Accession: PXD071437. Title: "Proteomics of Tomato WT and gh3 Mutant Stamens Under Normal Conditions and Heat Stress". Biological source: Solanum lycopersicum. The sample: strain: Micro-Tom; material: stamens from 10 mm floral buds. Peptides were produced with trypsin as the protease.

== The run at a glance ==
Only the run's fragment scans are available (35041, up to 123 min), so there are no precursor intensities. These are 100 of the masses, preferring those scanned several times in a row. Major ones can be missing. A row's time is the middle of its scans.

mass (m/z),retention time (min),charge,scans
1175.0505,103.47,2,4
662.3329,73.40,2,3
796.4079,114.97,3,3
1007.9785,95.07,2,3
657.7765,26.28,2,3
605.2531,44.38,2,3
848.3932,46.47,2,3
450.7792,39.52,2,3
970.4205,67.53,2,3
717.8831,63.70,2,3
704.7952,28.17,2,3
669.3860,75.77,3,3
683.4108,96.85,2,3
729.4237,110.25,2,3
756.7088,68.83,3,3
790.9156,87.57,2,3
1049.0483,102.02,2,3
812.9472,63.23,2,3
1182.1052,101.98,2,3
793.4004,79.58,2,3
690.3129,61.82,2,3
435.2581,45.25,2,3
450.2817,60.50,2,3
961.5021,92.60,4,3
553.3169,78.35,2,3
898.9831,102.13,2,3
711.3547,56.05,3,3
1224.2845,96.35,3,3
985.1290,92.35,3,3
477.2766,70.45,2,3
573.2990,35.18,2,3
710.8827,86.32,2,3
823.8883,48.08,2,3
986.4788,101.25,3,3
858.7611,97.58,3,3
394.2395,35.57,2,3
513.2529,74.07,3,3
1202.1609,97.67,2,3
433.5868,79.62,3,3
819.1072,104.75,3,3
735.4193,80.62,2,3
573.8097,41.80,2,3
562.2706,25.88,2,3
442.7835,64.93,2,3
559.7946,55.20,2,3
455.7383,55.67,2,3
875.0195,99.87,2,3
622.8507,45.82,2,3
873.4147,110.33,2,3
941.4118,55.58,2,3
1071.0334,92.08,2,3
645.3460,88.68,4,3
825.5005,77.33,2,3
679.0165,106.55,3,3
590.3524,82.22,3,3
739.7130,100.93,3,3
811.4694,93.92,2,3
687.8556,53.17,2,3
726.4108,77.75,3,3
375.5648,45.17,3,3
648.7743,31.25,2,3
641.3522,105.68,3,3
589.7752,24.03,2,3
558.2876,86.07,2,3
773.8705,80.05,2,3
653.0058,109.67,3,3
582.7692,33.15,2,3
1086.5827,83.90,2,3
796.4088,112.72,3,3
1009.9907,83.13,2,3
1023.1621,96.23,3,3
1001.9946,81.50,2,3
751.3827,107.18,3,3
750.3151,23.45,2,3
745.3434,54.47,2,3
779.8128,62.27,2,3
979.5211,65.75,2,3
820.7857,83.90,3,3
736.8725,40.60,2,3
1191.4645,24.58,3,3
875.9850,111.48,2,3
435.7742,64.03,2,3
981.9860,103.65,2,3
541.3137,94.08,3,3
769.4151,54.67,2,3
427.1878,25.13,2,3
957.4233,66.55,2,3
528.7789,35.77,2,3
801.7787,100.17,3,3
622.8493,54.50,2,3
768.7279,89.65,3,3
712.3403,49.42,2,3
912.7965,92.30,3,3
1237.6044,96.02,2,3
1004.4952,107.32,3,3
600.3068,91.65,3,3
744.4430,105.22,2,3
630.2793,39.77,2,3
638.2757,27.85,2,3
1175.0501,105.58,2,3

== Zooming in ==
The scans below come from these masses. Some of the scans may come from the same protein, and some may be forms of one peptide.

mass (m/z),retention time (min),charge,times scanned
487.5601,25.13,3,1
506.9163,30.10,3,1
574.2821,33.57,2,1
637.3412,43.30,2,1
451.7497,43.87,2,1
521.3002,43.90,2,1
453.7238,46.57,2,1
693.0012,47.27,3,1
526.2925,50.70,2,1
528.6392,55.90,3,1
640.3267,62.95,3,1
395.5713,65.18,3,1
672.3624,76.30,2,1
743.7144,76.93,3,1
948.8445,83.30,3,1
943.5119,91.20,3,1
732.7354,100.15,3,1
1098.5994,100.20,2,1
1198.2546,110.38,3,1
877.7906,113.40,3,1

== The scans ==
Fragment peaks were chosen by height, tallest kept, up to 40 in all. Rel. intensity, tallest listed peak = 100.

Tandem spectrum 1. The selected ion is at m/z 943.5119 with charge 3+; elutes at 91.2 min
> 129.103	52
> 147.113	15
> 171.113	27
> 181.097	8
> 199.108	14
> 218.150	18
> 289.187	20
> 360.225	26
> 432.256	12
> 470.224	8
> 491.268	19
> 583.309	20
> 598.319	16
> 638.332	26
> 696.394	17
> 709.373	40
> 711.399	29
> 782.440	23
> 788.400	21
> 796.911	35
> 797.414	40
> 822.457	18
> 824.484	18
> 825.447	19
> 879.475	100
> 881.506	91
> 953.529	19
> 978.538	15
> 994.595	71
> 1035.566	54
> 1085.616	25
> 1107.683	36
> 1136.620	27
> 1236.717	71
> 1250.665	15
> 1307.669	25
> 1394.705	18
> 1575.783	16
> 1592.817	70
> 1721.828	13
Best candidate: GLIKPGESVLIEPTSGNTGVGLAFMAAAK (0.99)
Interpreted peaks:
> 129.103	52 y1-H2O
> 147.113	15 y1
> 171.113	27 b2
> 181.097	8 internal-PT-H2O
> 199.108	14 internal-PT
> 218.150	18 y2
> 289.187	20 y3
> 360.225	26 y4
> 432.256	12 b9-H2O 2+
> 470.224	8 internal-PGESV
> 491.268	19 y5
> 583.309	20 internal-PGESVL
> 598.319	16 ?
> 638.332	26 y6
> 696.394	17 ?
> 709.373	40 y7
> 711.399	29 ?
> 782.440	23 b8
> 788.400	21 y17-NH3 2+
> 796.911	35 y17 2+
> 797.414	40 y17 2+ M+1
> 822.457	18 y8
> 824.484	18 ?
> 825.447	19 ?
> 879.475	100 y9
> 881.506	91 b9
> 953.529	19 ?
> 978.538	15 y10
> 994.595	71 b10
> 1035.566	54 y11
> 1085.616	25 ?
> 1107.683	36 b11
> 1136.620	27 y12
> 1236.717	71 b12
> 1250.665	15 y13
> 1307.669	25 y14
> 1394.705	18 y15
> 1575.783	16 y17-NH3
> 1592.817	70 y17
> 1721.828	13 y18

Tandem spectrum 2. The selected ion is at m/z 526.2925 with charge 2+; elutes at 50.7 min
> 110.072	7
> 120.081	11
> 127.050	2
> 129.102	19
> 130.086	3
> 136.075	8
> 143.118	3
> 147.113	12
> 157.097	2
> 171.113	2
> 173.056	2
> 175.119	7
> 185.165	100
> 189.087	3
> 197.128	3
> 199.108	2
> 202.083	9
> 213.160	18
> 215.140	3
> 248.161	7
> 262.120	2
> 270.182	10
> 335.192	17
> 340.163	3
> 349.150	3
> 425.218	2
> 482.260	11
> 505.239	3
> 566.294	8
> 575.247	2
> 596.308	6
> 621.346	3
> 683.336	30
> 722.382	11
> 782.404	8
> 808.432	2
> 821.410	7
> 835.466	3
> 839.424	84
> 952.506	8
Best candidate: VIGVSNFSTK (0.99)
Interpreted peaks:
> 110.072	7 ?
> 120.081	11 F immonium
> 127.050	2 ?
> 129.102	19 y1-H2O
> 130.086	3 y1-NH3
> 136.075	8 ?
> 143.118	3 internal-IG-CO
> 147.113	12 y1
> 157.097	2 internal-GV
> 171.113	2 internal-IG
> 173.056	2 ?
> 175.119	7 ?
> 185.165	100 a2
> 189.087	3 internal-ST
> 197.128	3 ?
> 199.108	2 ?
> 202.083	9 internal-SN
> 213.160	18 b2
> 215.140	3 ?
> 248.161	7 y2
> 262.120	2 internal-NF
> 270.182	10 b3
> 335.192	17 y3
> 340.163	3 ?
> 349.150	3 internal-SNF
> 425.218	2 ?
> 482.260	11 y4
> 505.239	3 ?
> 566.294	8 ?
> 575.247	2 ?
> 596.308	6 y5
> 621.346	3 ?
> 683.336	30 y6
> 722.382	11 ?
> 782.404	8 y7
> 808.432	2 ?
> 821.410	7 y8-H2O
> 835.466	3 ?
> 839.424	84 y8
> 952.506	8 y9

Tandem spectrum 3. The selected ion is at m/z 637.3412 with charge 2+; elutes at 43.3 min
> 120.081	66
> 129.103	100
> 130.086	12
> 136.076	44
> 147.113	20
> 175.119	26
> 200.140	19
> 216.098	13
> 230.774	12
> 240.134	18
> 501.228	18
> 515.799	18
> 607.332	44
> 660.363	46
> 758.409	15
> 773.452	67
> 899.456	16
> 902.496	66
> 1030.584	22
Best candidate: NEKEIGEVLSR (0.99)
Interpreted peaks:
> 120.081	66 ?
> 129.103	100 ?
> 130.086	12 ?
> 136.076	44 ?
> 147.113	20 ?
> 175.119	26 y1
> 200.140	19 ?
> 216.098	13 a2
> 230.774	12 ?
> 240.134	18 ?
> 501.228	18 b4
> 515.799	18 y9 2+
> 607.332	44 ?
> 660.363	46 y6
> 758.409	15 ?
> 773.452	67 y7
> 899.456	16 b8
> 902.496	66 y8
> 1030.584	22 y9

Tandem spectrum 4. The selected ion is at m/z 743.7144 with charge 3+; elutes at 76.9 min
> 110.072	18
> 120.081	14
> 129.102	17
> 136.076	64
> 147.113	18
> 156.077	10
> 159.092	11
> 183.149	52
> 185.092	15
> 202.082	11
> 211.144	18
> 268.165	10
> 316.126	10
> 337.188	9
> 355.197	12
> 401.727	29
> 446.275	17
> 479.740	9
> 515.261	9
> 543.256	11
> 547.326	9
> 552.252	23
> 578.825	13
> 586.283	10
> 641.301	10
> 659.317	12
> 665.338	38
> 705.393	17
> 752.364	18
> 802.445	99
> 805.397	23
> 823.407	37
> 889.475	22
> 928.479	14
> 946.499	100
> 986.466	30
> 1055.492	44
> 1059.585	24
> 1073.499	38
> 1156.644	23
Best candidate: SNNVHLSAYSPLGSPGTTWLK (0.99)
Interpreted peaks:
> 110.072	18 H immonium
> 120.081	14 ?
> 129.102	17 y1-H2O
> 136.076	64 Y immonium
> 147.113	18 y1
> 156.077	10 ?
> 159.092	11 W immonium
> 183.149	52 internal-PL-CO
> 185.092	15 internal-SP
> 202.082	11 b2
> 211.144	18 internal-PL
> 268.165	10 internal-PLG
> 316.126	10 b3
> 337.188	9 ?
> 355.197	12 internal-SPLG
> 401.727	29 y7 2+
> 446.275	17 y3
> 479.740	9 ?
> 515.261	9 ?
> 543.256	11 internal-PGTTW
> 547.326	9 y4
> 552.252	23 b5
> 578.825	13 y11 2+
> 586.283	10 ?
> 641.301	10 ?
> 659.317	12 ?
> 665.338	38 b6
> 705.393	17 y6
> 752.364	18 b7
> 802.445	99 y7
> 805.397	23 b8-H2O
> 823.407	37 b8
> 889.475	22 y8
> 928.479	14 y9-H2O
> 946.499	100 y9
> 986.466	30 b9
> 1055.492	44 b10-H2O
> 1059.585	24 y10
> 1073.499	38 b10
> 1156.644	23 y11

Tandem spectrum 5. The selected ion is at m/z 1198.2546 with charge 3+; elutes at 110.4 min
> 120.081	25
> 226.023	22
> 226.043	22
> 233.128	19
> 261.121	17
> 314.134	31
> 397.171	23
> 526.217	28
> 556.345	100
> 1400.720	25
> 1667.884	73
Best candidate: [Acetyl]-AEATEM[Oxidation]PYIELNTGFSIPAVGLGTWQSDPGVVGK (0.60)
Interpreted peaks:
> 120.081	25 F immonium
> 226.023	22 ?
> 226.043	22 ?
> 233.128	19 ?
> 261.121	17 ?
> 314.134	31 b3
> 397.171	23 b4-H2O
> 526.217	28 b5-H2O
> 556.345	100 y6
> 1400.720	25 y14
> 1667.884	73 y17

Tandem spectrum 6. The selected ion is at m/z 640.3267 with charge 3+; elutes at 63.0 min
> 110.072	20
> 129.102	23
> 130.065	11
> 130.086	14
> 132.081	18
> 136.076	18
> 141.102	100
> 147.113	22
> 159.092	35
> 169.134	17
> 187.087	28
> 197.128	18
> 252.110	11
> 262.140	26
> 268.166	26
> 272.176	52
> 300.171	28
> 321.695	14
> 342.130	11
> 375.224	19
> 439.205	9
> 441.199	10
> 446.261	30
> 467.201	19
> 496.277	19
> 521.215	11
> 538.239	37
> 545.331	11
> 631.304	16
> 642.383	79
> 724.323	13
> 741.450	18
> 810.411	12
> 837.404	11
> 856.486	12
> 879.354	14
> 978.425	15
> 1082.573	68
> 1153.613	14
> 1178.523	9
Best candidate: LWNTNHAPEDVPVALDK (0.99)
Interpreted peaks:
> 110.072	20 H immonium
> 129.102	23 y1-H2O
> 130.065	11 ?
> 130.086	14 y1-NH3
> 132.081	18 ?
> 136.076	18 ?
> 141.102	100 ?
> 147.113	22 y1
> 159.092	35 W immonium
> 169.134	17 internal-VP-CO
> 187.087	28 ?
> 197.128	18 internal-VP
> 252.110	11 internal-NH
> 262.140	26 y2
> 268.166	26 internal-PVA
> 272.176	52 a2
> 300.171	28 b2
> 321.695	14 y6 2+
> 342.130	11 internal-PED
> 375.224	19 y3
> 439.205	9 ?
> 441.199	10 internal-PEDV
> 446.261	30 y4
> 467.201	19 internal-NTNH
> 496.277	19 internal-PVALD
> 521.215	11 ?
> 538.239	37 ?
> 545.331	11 y5
> 631.304	16 ?
> 642.383	79 y6
> 724.323	13 ?
> 741.450	18 y7
> 810.411	12 y15 2+
> 837.404	11 b7
> 856.486	12 y8
> 879.354	14 ?
> 978.425	15 ?
> 1082.573	68 y10
> 1153.613	14 y11
> 1178.523	9 b10

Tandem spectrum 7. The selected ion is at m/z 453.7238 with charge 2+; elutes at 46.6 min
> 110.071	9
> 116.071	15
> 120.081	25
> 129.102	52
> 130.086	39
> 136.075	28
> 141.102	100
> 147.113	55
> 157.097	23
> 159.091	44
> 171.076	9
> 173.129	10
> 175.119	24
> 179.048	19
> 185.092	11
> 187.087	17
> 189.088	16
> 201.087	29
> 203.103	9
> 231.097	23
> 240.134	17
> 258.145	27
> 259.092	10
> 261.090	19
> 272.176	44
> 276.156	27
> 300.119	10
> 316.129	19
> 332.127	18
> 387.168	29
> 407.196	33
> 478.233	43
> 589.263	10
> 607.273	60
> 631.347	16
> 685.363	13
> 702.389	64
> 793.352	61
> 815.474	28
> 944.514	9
Best candidate: IWEAMEK (0.99)
Interpreted peaks:
> 110.071	9 ?
> 116.071	15 ?
> 120.081	25 ?
> 129.102	52 y1-H2O
> 130.086	39 y1-NH3
> 136.075	28 ?
> 141.102	100 ?
> 147.113	55 y1
> 157.097	23 ?
> 159.091	44 W immonium
> 171.076	9 ?
> 173.129	10 ?
> 175.119	24 ?
> 179.048	19 ?
> 185.092	11 ?
> 187.087	17 ?
> 189.088	16 ?
> 201.087	29 ?
> 203.103	9 ?
> 231.097	23 ?
> 240.134	17 ?
> 258.145	27 y2-H2O
> 259.092	10 ?
> 261.090	19 ?
> 272.176	44 a2
> 276.156	27 y2
> 300.119	10 ?
> 316.129	19 ?
> 332.127	18 internal-EAM
> 387.168	29 internal-WEA
> 407.196	33 y3
> 478.233	43 y4
> 589.263	10 y5-H2O
> 607.273	60 y5
> 631.347	16 ?
> 685.363	13 ?
> 702.389	64 ?
> 793.352	61 y6
> 815.474	28 ?
> 944.514	9 ?

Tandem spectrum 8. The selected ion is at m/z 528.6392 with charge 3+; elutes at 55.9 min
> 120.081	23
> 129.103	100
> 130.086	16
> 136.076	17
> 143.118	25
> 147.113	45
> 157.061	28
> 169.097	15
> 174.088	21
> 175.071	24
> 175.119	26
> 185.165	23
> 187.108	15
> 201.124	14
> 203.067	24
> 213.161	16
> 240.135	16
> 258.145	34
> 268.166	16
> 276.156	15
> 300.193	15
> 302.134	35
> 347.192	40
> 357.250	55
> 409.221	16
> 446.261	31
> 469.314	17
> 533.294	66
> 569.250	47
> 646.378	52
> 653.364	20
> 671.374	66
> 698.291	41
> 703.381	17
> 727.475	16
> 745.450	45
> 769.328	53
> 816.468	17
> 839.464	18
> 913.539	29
Best candidate: SDVLKQPAVISVAEK (0.99)
Interpreted peaks:
> 120.081	23 ?
> 129.103	100 y1-H2O
> 130.086	16 y1-NH3
> 136.076	17 ?
> 143.118	25 ?
> 147.113	45 y1
> 157.061	28 ?
> 169.097	15 internal-PA
> 174.088	21 ?
> 175.071	24 a2
> 175.119	26 ?
> 185.165	23 internal-VL-CO
> 187.108	15 internal-SV
> 201.124	14 ?
> 203.067	24 b2
> 213.161	16 internal-VL
> 240.135	16 ?
> 258.145	34 y2-H2O
> 268.166	16 internal-PAV
> 276.156	15 y2
> 300.193	15 internal-VIS
> 302.134	35 b3
> 347.192	40 y3
> 357.250	55 ?
> 409.221	16 ?
> 446.261	31 y4
> 469.314	17 internal-VLKQ
> 533.294	66 y5
> 569.250	47 ?
> 646.378	52 y6
> 653.364	20 b6-H2O
> 671.374	66 b6
> 698.291	41 ?
> 703.381	17 ?
> 727.475	16 ?
> 745.450	45 y7
> 769.328	53 ?
> 816.468	17 ?
> 839.464	18 b8
> 913.539	29 y9
Further peaks fit a co-eluting peptide: LSKPYGGIAEC[Carbamidomethyl]FSR, 3+, precursor 528.93. Ions: y1 175.119, b2 201.124, y3 409.221, y4 569.250, y5 698.291, b7 703.381, y6 769.328, b8 816.468

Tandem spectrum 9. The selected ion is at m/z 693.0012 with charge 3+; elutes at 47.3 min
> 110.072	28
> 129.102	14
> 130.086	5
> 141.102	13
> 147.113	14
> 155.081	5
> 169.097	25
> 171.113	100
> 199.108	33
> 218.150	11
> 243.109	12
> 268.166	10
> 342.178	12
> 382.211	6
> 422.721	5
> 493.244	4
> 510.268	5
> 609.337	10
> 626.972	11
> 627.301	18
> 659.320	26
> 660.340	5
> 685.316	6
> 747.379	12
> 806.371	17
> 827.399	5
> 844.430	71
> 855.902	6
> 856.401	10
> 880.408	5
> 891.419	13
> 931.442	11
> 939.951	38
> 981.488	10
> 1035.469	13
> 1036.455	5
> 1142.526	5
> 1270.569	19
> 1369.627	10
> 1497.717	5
Best candidate: TPPAVNQVEC[Carbamidomethyl]HPSWQQAK (0.99)
Interpreted peaks:
> 110.072	28 H immonium
> 129.102	14 y1-H2O
> 130.086	5 y1-NH3
> 141.102	13 internal-PA-CO
> 147.113	14 y1
> 155.081	5 ?
> 169.097	25 internal-PA
> 171.113	100 a2
> 199.108	33 b2
> 218.150	11 y2
> 243.109	12 internal-NQ
> 268.166	10 a3
> 342.178	12 internal-VNQ
> 382.211	6 internal-PAVN
> 422.721	5 y7 2+
> 493.244	4 ?
> 510.268	5 internal-PAVNQ
> 609.337	10 internal-PAVNQV
> 626.972	11 y16 3+
> 627.301	18 y16 3+ M+1
> 659.320	26 y17 3+
> 660.340	5 y5
> 685.316	6 y11 2+
> 747.379	12 y6
> 806.371	17 y13 2+
> 827.399	5 y7-NH3
> 844.430	71 y7
> 855.902	6 y14 2+
> 856.401	10 y14 2+ M+1
> 880.408	5 ?
> 891.419	13 y15 2+
> 931.442	11 y16-NH3 2+
> 939.951	38 y16 2+
> 981.488	10 y8
> 1035.469	13 ?
> 1036.455	5 ?
> 1142.526	5 ?
> 1270.569	19 y10
> 1369.627	10 y11
> 1497.717	5 ?

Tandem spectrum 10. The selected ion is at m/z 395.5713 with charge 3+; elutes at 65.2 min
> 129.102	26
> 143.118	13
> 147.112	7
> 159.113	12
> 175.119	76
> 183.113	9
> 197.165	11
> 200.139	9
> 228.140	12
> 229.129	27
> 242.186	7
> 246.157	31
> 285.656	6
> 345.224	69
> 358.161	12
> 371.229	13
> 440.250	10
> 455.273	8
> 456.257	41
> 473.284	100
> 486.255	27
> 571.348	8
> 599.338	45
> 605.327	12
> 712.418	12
Best candidate: KLEDLLQVAR (0.99)
Interpreted peaks:
> 129.102	26 ?
> 143.118	13 ?
> 147.112	7 ?
> 159.113	12 ?
> 175.119	76 y1
> 183.113	9 ?
> 197.165	11 ?
> 200.139	9 ?
> 228.140	12 ?
> 229.129	27 y2-NH3
> 242.186	7 b2
> 246.157	31 y2
> 285.656	6 ?
> 345.224	69 y3
> 358.161	12 internal-LED
> 371.229	13 b3
> 440.250	10 ?
> 455.273	8 y4-H2O
> 456.257	41 y4-NH3
> 473.284	100 y4
> 486.255	27 b4
> 571.348	8 a5
> 599.338	45 b5
> 605.327	12 ?
> 712.418	12 b6

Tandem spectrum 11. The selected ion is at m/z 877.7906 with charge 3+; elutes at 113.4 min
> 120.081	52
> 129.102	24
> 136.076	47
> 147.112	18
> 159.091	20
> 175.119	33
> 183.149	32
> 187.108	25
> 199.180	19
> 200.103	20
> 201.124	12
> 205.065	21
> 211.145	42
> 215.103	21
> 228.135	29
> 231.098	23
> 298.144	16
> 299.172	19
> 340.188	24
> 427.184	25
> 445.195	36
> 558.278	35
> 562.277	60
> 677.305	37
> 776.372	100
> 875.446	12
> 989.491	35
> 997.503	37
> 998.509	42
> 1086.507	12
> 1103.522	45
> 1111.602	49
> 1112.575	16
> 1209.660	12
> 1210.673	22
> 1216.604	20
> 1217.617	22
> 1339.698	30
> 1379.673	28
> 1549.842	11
Best candidate: DVTELIGNTPLVYLNNVVDGC[Carbamidomethyl]VAR (0.99)
Interpreted peaks:
> 120.081	52 ?
> 129.102	24 ?
> 136.076	47 Y immonium
> 147.112	18 ?
> 159.091	20 ?
> 175.119	33 y1
> 183.149	32 internal-PL-CO
> 187.108	25 a2
> 199.180	19 ?
> 200.103	20 ?
> 201.124	12 internal-VT
> 205.065	21 ?
> 211.145	42 internal-PL
> 215.103	21 b2
> 228.135	29 internal-LN
> 231.098	23 internal-TE
> 298.144	16 b3-H2O
> 299.172	19 ?
> 340.188	24 ?
> 427.184	25 b4-H2O
> 445.195	36 b4
> 558.278	35 b5
> 562.277	60 y5
> 677.305	37 y6
> 776.372	100 y7
> 875.446	12 y8
> 989.491	35 y9
> 997.503	37 ?
> 998.509	42 ?
> 1086.507	12 y10-NH3
> 1103.522	45 y10
> 1111.602	49 ?
> 1112.575	16 ?
> 1209.660	12 ?
> 1210.673	22 ?
> 1216.604	20 y11
> 1217.617	22 y11 M+1
> 1339.698	30 ?
> 1379.673	28 y12
> 1549.842	11 ?

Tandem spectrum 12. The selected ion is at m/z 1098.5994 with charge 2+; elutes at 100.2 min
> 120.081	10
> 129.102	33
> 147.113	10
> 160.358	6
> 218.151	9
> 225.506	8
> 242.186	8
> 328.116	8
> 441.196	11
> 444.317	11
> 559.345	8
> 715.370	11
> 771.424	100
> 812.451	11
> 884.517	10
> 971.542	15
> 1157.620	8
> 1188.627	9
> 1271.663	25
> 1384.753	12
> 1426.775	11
Best candidate: IKENLDVLNWSIPDDLLAK (0.99)
Interpreted peaks:
> 120.081	10 ?
> 129.102	33 y1-H2O
> 147.113	10 y1
> 160.358	6 ?
> 218.151	9 y2
> 225.506	8 ?
> 242.186	8 b2
> 328.116	8 internal-PDD
> 441.196	11 internal-IPDD
> 444.317	11 y4
> 559.345	8 y5
> 715.370	11 ?
> 771.424	100 y7
> 812.451	11 b7
> 884.517	10 y8
> 971.542	15 y9
> 1157.620	8 y10
> 1188.627	9 ?
> 1271.663	25 y11
> 1384.753	12 y12
> 1426.775	11 ?

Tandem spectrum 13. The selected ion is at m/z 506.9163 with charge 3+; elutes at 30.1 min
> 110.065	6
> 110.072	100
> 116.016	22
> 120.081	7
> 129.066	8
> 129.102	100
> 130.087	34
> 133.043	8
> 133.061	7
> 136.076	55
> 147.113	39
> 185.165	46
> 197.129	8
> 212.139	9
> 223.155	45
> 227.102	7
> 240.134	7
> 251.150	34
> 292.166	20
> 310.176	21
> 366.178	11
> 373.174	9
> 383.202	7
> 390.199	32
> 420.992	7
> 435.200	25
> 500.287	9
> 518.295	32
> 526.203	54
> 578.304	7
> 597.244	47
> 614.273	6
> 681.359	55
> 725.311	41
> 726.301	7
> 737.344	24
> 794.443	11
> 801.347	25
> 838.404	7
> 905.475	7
Best candidate: HIDC[Carbamidomethyl]AQIYKNEK (0.99)
Interpreted peaks:
> 110.065	6 ?
> 110.072	100 H immonium
> 116.016	22 ?
> 120.081	7 ?
> 129.066	8 ?
> 129.102	100 y1-H2O
> 130.087	34 y1-NH3
> 133.043	8 C(cam) immonium
> 133.061	7 ?
> 136.076	55 Y immonium
> 147.113	39 y1
> 185.165	46 ?
> 197.129	8 ?
> 212.139	9 ?
> 223.155	45 a2
> 227.102	7 ?
> 240.134	7 ?
> 251.150	34 b2
> 292.166	20 internal-YK
> 310.176	21 ?
> 366.178	11 b3
> 373.174	9 y3-NH3
> 383.202	7 ?
> 390.199	32 y3
> 420.992	7 ?
> 435.200	25 ?
> 500.287	9 y4-H2O
> 518.295	32 y4
> 526.203	54 ?
> 578.304	7 ?
> 597.244	47 b5
> 614.273	6 ?
> 681.359	55 y5
> 725.311	41 b6
> 726.301	7 ?
> 737.344	24 ?
> 794.443	11 y6
> 801.347	25 ?
> 838.404	7 ?
> 905.475	7 y7-NH3

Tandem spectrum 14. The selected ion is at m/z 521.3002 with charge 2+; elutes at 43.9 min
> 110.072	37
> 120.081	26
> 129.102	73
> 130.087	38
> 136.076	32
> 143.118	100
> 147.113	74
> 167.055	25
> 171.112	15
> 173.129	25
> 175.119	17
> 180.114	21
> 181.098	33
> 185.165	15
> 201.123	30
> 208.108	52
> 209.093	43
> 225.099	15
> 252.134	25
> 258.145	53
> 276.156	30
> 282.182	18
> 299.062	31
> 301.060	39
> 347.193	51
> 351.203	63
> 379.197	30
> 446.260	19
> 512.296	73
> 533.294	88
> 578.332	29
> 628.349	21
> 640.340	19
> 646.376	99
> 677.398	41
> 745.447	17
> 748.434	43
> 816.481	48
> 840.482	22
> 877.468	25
Compared with scan 8, this peptide measures about 542.31 Da lighter. Shared peaks include scan 8's y1, y2, y3, y4, y5, y6 and y7.
Best candidate: QPAVISVAEK (0.99)
Interpreted peaks:
> 110.072	37 ?
> 120.081	26 ?
> 129.102	73 y1-H2O
> 130.087	38 y1-NH3
> 136.076	32 ?
> 143.118	100 internal-AV-CO
> 147.113	74 y1
> 167.055	25 ?
> 171.112	15 internal-AV
> 173.129	25 internal-IS-CO
> 175.119	17 ?
> 180.114	21 ?
> 181.098	33 ?
> 185.165	15 ?
> 201.123	30 internal-IS
> 208.108	52 b2-H2O
> 209.093	43 b2-NH3
> 225.099	15 ?
> 252.134	25 ?
> 258.145	53 y2-H2O
> 276.156	30 y2
> 282.182	18 ?
> 299.062	31 ?
> 301.060	39 ?
> 347.193	51 y3
> 351.203	63 ?
> 379.197	30 b4-NH3
> 446.260	19 y4
> 512.296	73 precursor-H2O 2+
> 533.294	88 y5
> 578.332	29 b6-H2O
> 628.349	21 ?
> 640.340	19 ?
> 646.376	99 y6
> 677.398	41 b7-H2O
> 745.447	17 y7
> 748.434	43 b8-H2O
> 816.481	48 y8
> 840.482	22 ?
> 877.468	25 b9-H2O

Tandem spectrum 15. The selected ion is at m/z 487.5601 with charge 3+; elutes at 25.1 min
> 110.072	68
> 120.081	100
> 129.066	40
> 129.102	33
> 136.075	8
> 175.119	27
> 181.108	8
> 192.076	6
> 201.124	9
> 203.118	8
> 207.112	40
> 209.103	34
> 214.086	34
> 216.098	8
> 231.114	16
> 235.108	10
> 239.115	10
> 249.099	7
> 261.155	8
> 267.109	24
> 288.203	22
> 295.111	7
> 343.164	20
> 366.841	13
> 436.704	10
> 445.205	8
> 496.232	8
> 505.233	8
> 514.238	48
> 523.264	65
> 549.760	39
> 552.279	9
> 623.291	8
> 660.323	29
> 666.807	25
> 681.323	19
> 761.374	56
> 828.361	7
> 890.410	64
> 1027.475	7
Best candidate: GASFAHETHGQYR (0.99)
Interpreted peaks:
> 110.072	68 H immonium
> 120.081	100 F immonium
> 129.066	40 b2
> 129.102	33 ?
> 136.075	8 Y immonium
> 175.119	27 y1
> 181.108	8 internal-AH-CO
> 192.076	6 ?
> 201.124	9 ?
> 203.118	8 ?
> 207.112	40 internal-SF-CO
> 209.103	34 internal-AH
> 214.086	34 ?
> 216.098	8 b3
> 231.114	16 ?
> 235.108	10 internal-SF
> 239.115	10 internal-TH
> 249.099	7 internal-HE-H2O
> 261.155	8 ?
> 267.109	24 internal-HE
> 288.203	22 ?
> 295.111	7 ?
> 343.164	20 ?
> 366.841	13 ?
> 436.704	10 y7-H2O 2+
> 445.205	8 ?
> 496.232	8 ?
> 505.233	8 y8-H2O 2+
> 514.238	48 y8 2+
> 523.264	65 y4
> 549.760	39 y9 2+
> 552.279	9 ?
> 623.291	8 y10 2+
> 660.323	29 y5
> 666.807	25 y11 2+
> 681.323	19 ?
> 761.374	56 y6
> 828.361	7 ?
> 890.410	64 y7
> 1027.475	7 y8

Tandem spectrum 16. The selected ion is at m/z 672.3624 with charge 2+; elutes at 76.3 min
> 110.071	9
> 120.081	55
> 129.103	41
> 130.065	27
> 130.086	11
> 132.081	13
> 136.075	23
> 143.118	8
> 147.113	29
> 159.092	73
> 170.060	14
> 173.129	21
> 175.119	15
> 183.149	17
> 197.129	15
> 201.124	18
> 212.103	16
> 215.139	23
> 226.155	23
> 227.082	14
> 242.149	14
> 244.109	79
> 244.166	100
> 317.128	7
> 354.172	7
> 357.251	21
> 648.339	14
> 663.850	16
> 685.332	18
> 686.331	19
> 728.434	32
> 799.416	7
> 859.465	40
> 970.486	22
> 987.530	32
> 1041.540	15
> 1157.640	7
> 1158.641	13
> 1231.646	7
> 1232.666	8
Best candidate: WGIQMGQSVLPK (0.99)
Interpreted peaks:
> 110.071	9 ?
> 120.081	55 ?
> 129.103	41 y1-H2O
> 130.065	27 ?
> 130.086	11 y1-NH3
> 132.081	13 ?
> 136.075	23 ?
> 143.118	8 ?
> 147.113	29 y1
> 159.092	73 W immonium
> 170.060	14 ?
> 173.129	21 ?
> 175.119	15 ?
> 183.149	17 ?
> 197.129	15 ?
> 201.124	18 ?
> 212.103	16 ?
> 215.139	23 ?
> 226.155	23 y2-H2O
> 227.082	14 ?
> 242.149	14 internal-IQ
> 244.109	79 b2
> 244.166	100 y2
> 317.128	7 internal-QMG
> 354.172	7 ?
> 357.251	21 y3
> 648.339	14 ?
> 663.850	16 precursor-NH3 2+
> 685.332	18 ?
> 686.331	19 ?
> 728.434	32 y7
> 799.416	7 ?
> 859.465	40 y8
> 970.486	22 ?
> 987.530	32 y9
> 1041.540	15 ?
> 1157.640	7 y11
> 1158.641	13 ?
> 1231.646	7 ?
> 1232.666	8 ?

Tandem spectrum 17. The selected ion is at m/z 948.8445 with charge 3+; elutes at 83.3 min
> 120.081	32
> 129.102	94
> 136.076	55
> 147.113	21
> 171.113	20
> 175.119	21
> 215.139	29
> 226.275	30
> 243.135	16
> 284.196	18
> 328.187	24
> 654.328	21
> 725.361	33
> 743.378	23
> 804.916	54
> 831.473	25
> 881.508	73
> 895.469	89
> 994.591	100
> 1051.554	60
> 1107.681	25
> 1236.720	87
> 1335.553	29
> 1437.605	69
Against scan 1, this peptide measures about 16.00 Da heavier. Shared peaks include that scan's b2, b9, b10, b11, b12 and y1. Shifted by that mass: scan 1's y6 to 654.328, y7 to 725.361, y9 to 895.469, y11 to 1051.554.
Best candidate: GLIKPGESVLIEPTSGNTGVGLAFM[Oxidation]AAAK (0.90)
Interpreted peaks:
> 120.081	32 F immonium
> 129.102	94 y1-H2O
> 136.076	55 ?
> 147.113	21 y1
> 171.113	20 b2
> 175.119	21 ?
> 215.139	29 internal-IE-CO
> 226.275	30 ?
> 243.135	16 internal-IE
> 284.196	18 b3
> 328.187	24 ?
> 654.328	21 y6
> 725.361	33 y7
> 743.378	23 ?
> 804.916	54 ?
> 831.473	25 y9-CH4SO
> 881.508	73 b9
> 895.469	89 y9
> 994.591	100 b10
> 1051.554	60 y11
> 1107.681	25 b11
> 1236.720	87 b12
> 1335.553	29 ?
> 1437.605	69 ?

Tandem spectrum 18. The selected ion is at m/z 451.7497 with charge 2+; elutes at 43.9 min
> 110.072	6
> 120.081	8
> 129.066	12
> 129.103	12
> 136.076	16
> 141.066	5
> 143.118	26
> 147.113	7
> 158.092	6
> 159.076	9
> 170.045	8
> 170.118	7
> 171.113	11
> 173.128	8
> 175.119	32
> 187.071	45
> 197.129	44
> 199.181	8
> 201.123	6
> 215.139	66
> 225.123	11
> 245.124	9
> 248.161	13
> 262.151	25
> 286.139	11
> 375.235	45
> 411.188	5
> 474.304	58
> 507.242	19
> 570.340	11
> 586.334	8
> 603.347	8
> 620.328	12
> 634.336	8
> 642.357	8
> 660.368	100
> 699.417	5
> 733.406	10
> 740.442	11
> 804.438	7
Best candidate: EIGEVLSR (0.99)
Interpreted peaks:
> 110.072	6 ?
> 120.081	8 ?
> 129.066	12 ?
> 129.103	12 ?
> 136.076	16 ?
> 141.066	5 ?
> 143.118	26 internal-IG-CO
> 147.113	7 ?
> 158.092	6 y1-NH3
> 159.076	9 internal-GE-CO
> 170.045	8 ?
> 170.118	7 ?
> 171.113	11 internal-IG
> 173.128	8 internal-LS-CO
> 175.119	32 y1
> 187.071	45 internal-GE
> 197.129	44 ?
> 199.181	8 ?
> 201.123	6 internal-LS
> 215.139	66 a2
> 225.123	11 b2-H2O
> 245.124	9 y2-NH3
> 248.161	13 ?
> 262.151	25 y2
> 286.139	11 internal-GEV
> 375.235	45 y3
> 411.188	5 b4-H2O
> 474.304	58 y4
> 507.242	19 ?
> 570.340	11 ?
> 586.334	8 ?
> 603.347	8 y5
> 620.328	12 ?
> 634.336	8 ?
> 642.357	8 y6-H2O
> 660.368	100 y6
> 699.417	5 ?
> 733.406	10 ?
> 740.442	11 ?
> 804.438	7 ?

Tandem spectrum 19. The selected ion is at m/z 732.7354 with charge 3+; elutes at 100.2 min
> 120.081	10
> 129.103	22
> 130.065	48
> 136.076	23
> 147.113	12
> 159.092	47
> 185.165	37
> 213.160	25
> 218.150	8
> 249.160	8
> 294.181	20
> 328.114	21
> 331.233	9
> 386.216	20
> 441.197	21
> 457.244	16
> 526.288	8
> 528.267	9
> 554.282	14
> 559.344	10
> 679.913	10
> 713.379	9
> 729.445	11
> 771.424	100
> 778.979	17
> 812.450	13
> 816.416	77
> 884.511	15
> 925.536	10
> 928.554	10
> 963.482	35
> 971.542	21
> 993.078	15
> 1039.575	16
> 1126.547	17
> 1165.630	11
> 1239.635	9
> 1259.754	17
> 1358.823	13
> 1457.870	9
Same neutral mass as scan 12, in a different charge state and at about the same time. Recurring here: scan 12's b7, y1, y2, y5, y7, y8 and y9.
Best candidate: IKENLDVLNWSIPDDLLAK (0.99)
Interpreted peaks:
> 120.081	10 ?
> 129.103	22 y1-H2O
> 130.065	48 ?
> 136.076	23 ?
> 147.113	12 y1
> 159.092	47 W immonium
> 185.165	37 ?
> 213.160	25 ?
> 218.150	8 y2
> 249.160	8 ?
> 294.181	20 ?
> 328.114	21 internal-PDD
> 331.233	9 y3
> 386.216	20 y7 2+
> 441.197	21 internal-IPDD
> 457.244	16 ?
> 526.288	8 ?
> 528.267	9 ?
> 554.282	14 internal-PDDLL
> 559.344	10 y5
> 679.913	10 ?
> 713.379	9 b6
> 729.445	11 ?
> 771.424	100 y7
> 778.979	17 ?
> 812.450	13 b7
> 816.416	77 ?
> 884.511	15 y8
> 925.536	10 b8
> 928.554	10 ?
> 963.482	35 ?
> 971.542	21 y9
> 993.078	15 ?
> 1039.575	16 b9
> 1126.547	17 ?
> 1165.630	11 ?
> 1239.635	9 ?
> 1259.754	17 ?
> 1358.823	13 ?
> 1457.870	9 ?

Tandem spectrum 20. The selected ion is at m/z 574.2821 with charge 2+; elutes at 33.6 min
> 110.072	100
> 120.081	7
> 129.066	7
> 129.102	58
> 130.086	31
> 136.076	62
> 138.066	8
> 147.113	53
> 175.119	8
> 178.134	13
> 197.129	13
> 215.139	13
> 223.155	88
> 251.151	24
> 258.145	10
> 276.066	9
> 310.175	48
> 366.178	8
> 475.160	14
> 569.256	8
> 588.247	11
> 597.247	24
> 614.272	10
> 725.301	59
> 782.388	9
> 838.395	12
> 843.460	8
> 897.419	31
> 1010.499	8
Compared with scan 13, this peptide measures about 371.18 Da lighter. Shared peaks include scan 13's b2, b3, b5, b6 and y1. Shifted by that mass: scan 13's y5 to 310.175 (y2 here).
Best candidate: HIDC[Carbamidomethyl]AQIYK (0.99)
Interpreted peaks:
> 110.072	100 H immonium
> 120.081	7 ?
> 129.066	7 ?
> 129.102	58 y1-H2O
> 130.086	31 y1-NH3
> 136.076	62 Y immonium
> 138.066	8 ?
> 147.113	53 y1
> 175.119	8 ?
> 178.134	13 ?
> 197.129	13 ?
> 215.139	13 ?
> 223.155	88 a2
> 251.151	24 b2
> 258.145	10 ?
> 276.066	9 internal-DC[Carbamidomethyl]
> 310.175	48 y2
> 366.178	8 b3
> 475.160	14 internal-DC[Carbamidomethyl]AQ
> 569.256	8 ?
> 588.247	11 ?
> 597.247	24 b5
> 614.272	10 ?
> 725.301	59 b6
> 782.388	9 y6
> 838.395	12 b7
> 843.460	8 ?
> 897.419	31 y7
> 1010.499	8 y8

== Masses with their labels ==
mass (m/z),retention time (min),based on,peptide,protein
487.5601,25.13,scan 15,GASFAHETHGQYR,NADP-dependent oxidoreductase domain-containing protein (A0A3Q7I069)
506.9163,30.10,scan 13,HIDC[Carbamidomethyl]AQIYKNEK,NADP-dependent oxidoreductase domain-containing protein (A0A3Q7I069)
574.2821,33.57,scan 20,HIDC[Carbamidomethyl]AQIYK,NADP-dependent oxidoreductase domain-containing protein (A0A3Q7I069)
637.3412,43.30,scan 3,NEKEIGEVLSR,NADP-dependent oxidoreductase domain-containing protein (A0A3Q7I069)
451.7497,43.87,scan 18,EIGEVLSR,NADP-dependent oxidoreductase domain-containing protein (A0A3Q7I069)
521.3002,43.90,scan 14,QPAVISVAEK,NADP-dependent oxidoreductase domain-containing protein (A0A3Q7I069)
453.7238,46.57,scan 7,IWEAMEK,NADP-dependent oxidoreductase domain-containing protein (A0A3Q7I069)
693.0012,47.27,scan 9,TPPAVNQVEC[Carbamidomethyl]HPSWQQAK,NADP-dependent oxidoreductase domain-containing protein (A0A3Q7I069)
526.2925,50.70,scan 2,VIGVSNFSTK,NADP-dependent oxidoreductase domain-containing protein (A0A3Q7I069)
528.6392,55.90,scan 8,SDVLKQPAVISVAEK,NADP-dependent oxidoreductase domain-containing protein (A0A3Q7I069)
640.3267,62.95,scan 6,LWNTNHAPEDVPVALDK,NADP-dependent oxidoreductase domain-containing protein (A0A3Q7I069)
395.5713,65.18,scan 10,KLEDLLQVAR,NADP-dependent oxidoreductase domain-containing protein (A0A3Q7I069)
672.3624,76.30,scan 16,WGIQMGQSVLPK,NADP-dependent oxidoreductase domain-containing protein (A0A3Q7I069)
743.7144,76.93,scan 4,SNNVHLSAYSPLGSPGTTWLK,NADP-dependent oxidoreductase domain-containing protein (A0A3Q7I069)
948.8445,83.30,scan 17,GLIKPGESVLIEPTSGNTGVGLAFM[Oxidation]AAAK,Cysteine synthase (A0A3Q7I6B9)
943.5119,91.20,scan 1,GLIKPGESVLIEPTSGNTGVGLAFMAAAK,Cysteine synthase (A0A3Q7I6B9)
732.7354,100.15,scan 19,IKENLDVLNWSIPDDLLAK,NADP-dependent oxidoreductase domain-containing protein (A0A3Q7I069)
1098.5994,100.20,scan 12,IKENLDVLNWSIPDDLLAK,NADP-dependent oxidoreductase domain-containing protein (A0A3Q7I069)
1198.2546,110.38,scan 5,[Acetyl]-AEATEM[Oxidation]PYIELNTGFSIPAVGLGTWQSDPGVVGK (uncertain),"NADP-dependent oxidoreductase domain-containing protein (A0A3Q7I069), if the peptide is right"
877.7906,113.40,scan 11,DVTELIGNTPLVYLNNVVDGC[Carbamidomethyl]VAR,Cysteine synthase (A0A3Q7I6B9)

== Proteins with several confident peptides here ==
- Scans 1, 11 and 17: 2 peptides of Cysteine synthase (LOC101244415, A0A3Q7I6B9). These scans cover residues 11-34 and 64-92 of its 325 residues.
- Scans 2, 3, 4, 6, 7, 8, 9, 10, 12, 13, 14, 15, 16, 18, 19 and 20: 15 peptides of NADP-dependent oxidoreductase domain-containing protein (LOC101256514, A0A3Q7I069). These scans cover residues 47-66, 84-100, 141-147, 156-193, 200-235, 247-258, 265-283 and 295-307 of its 317 residues. Scan 5 may belong here too.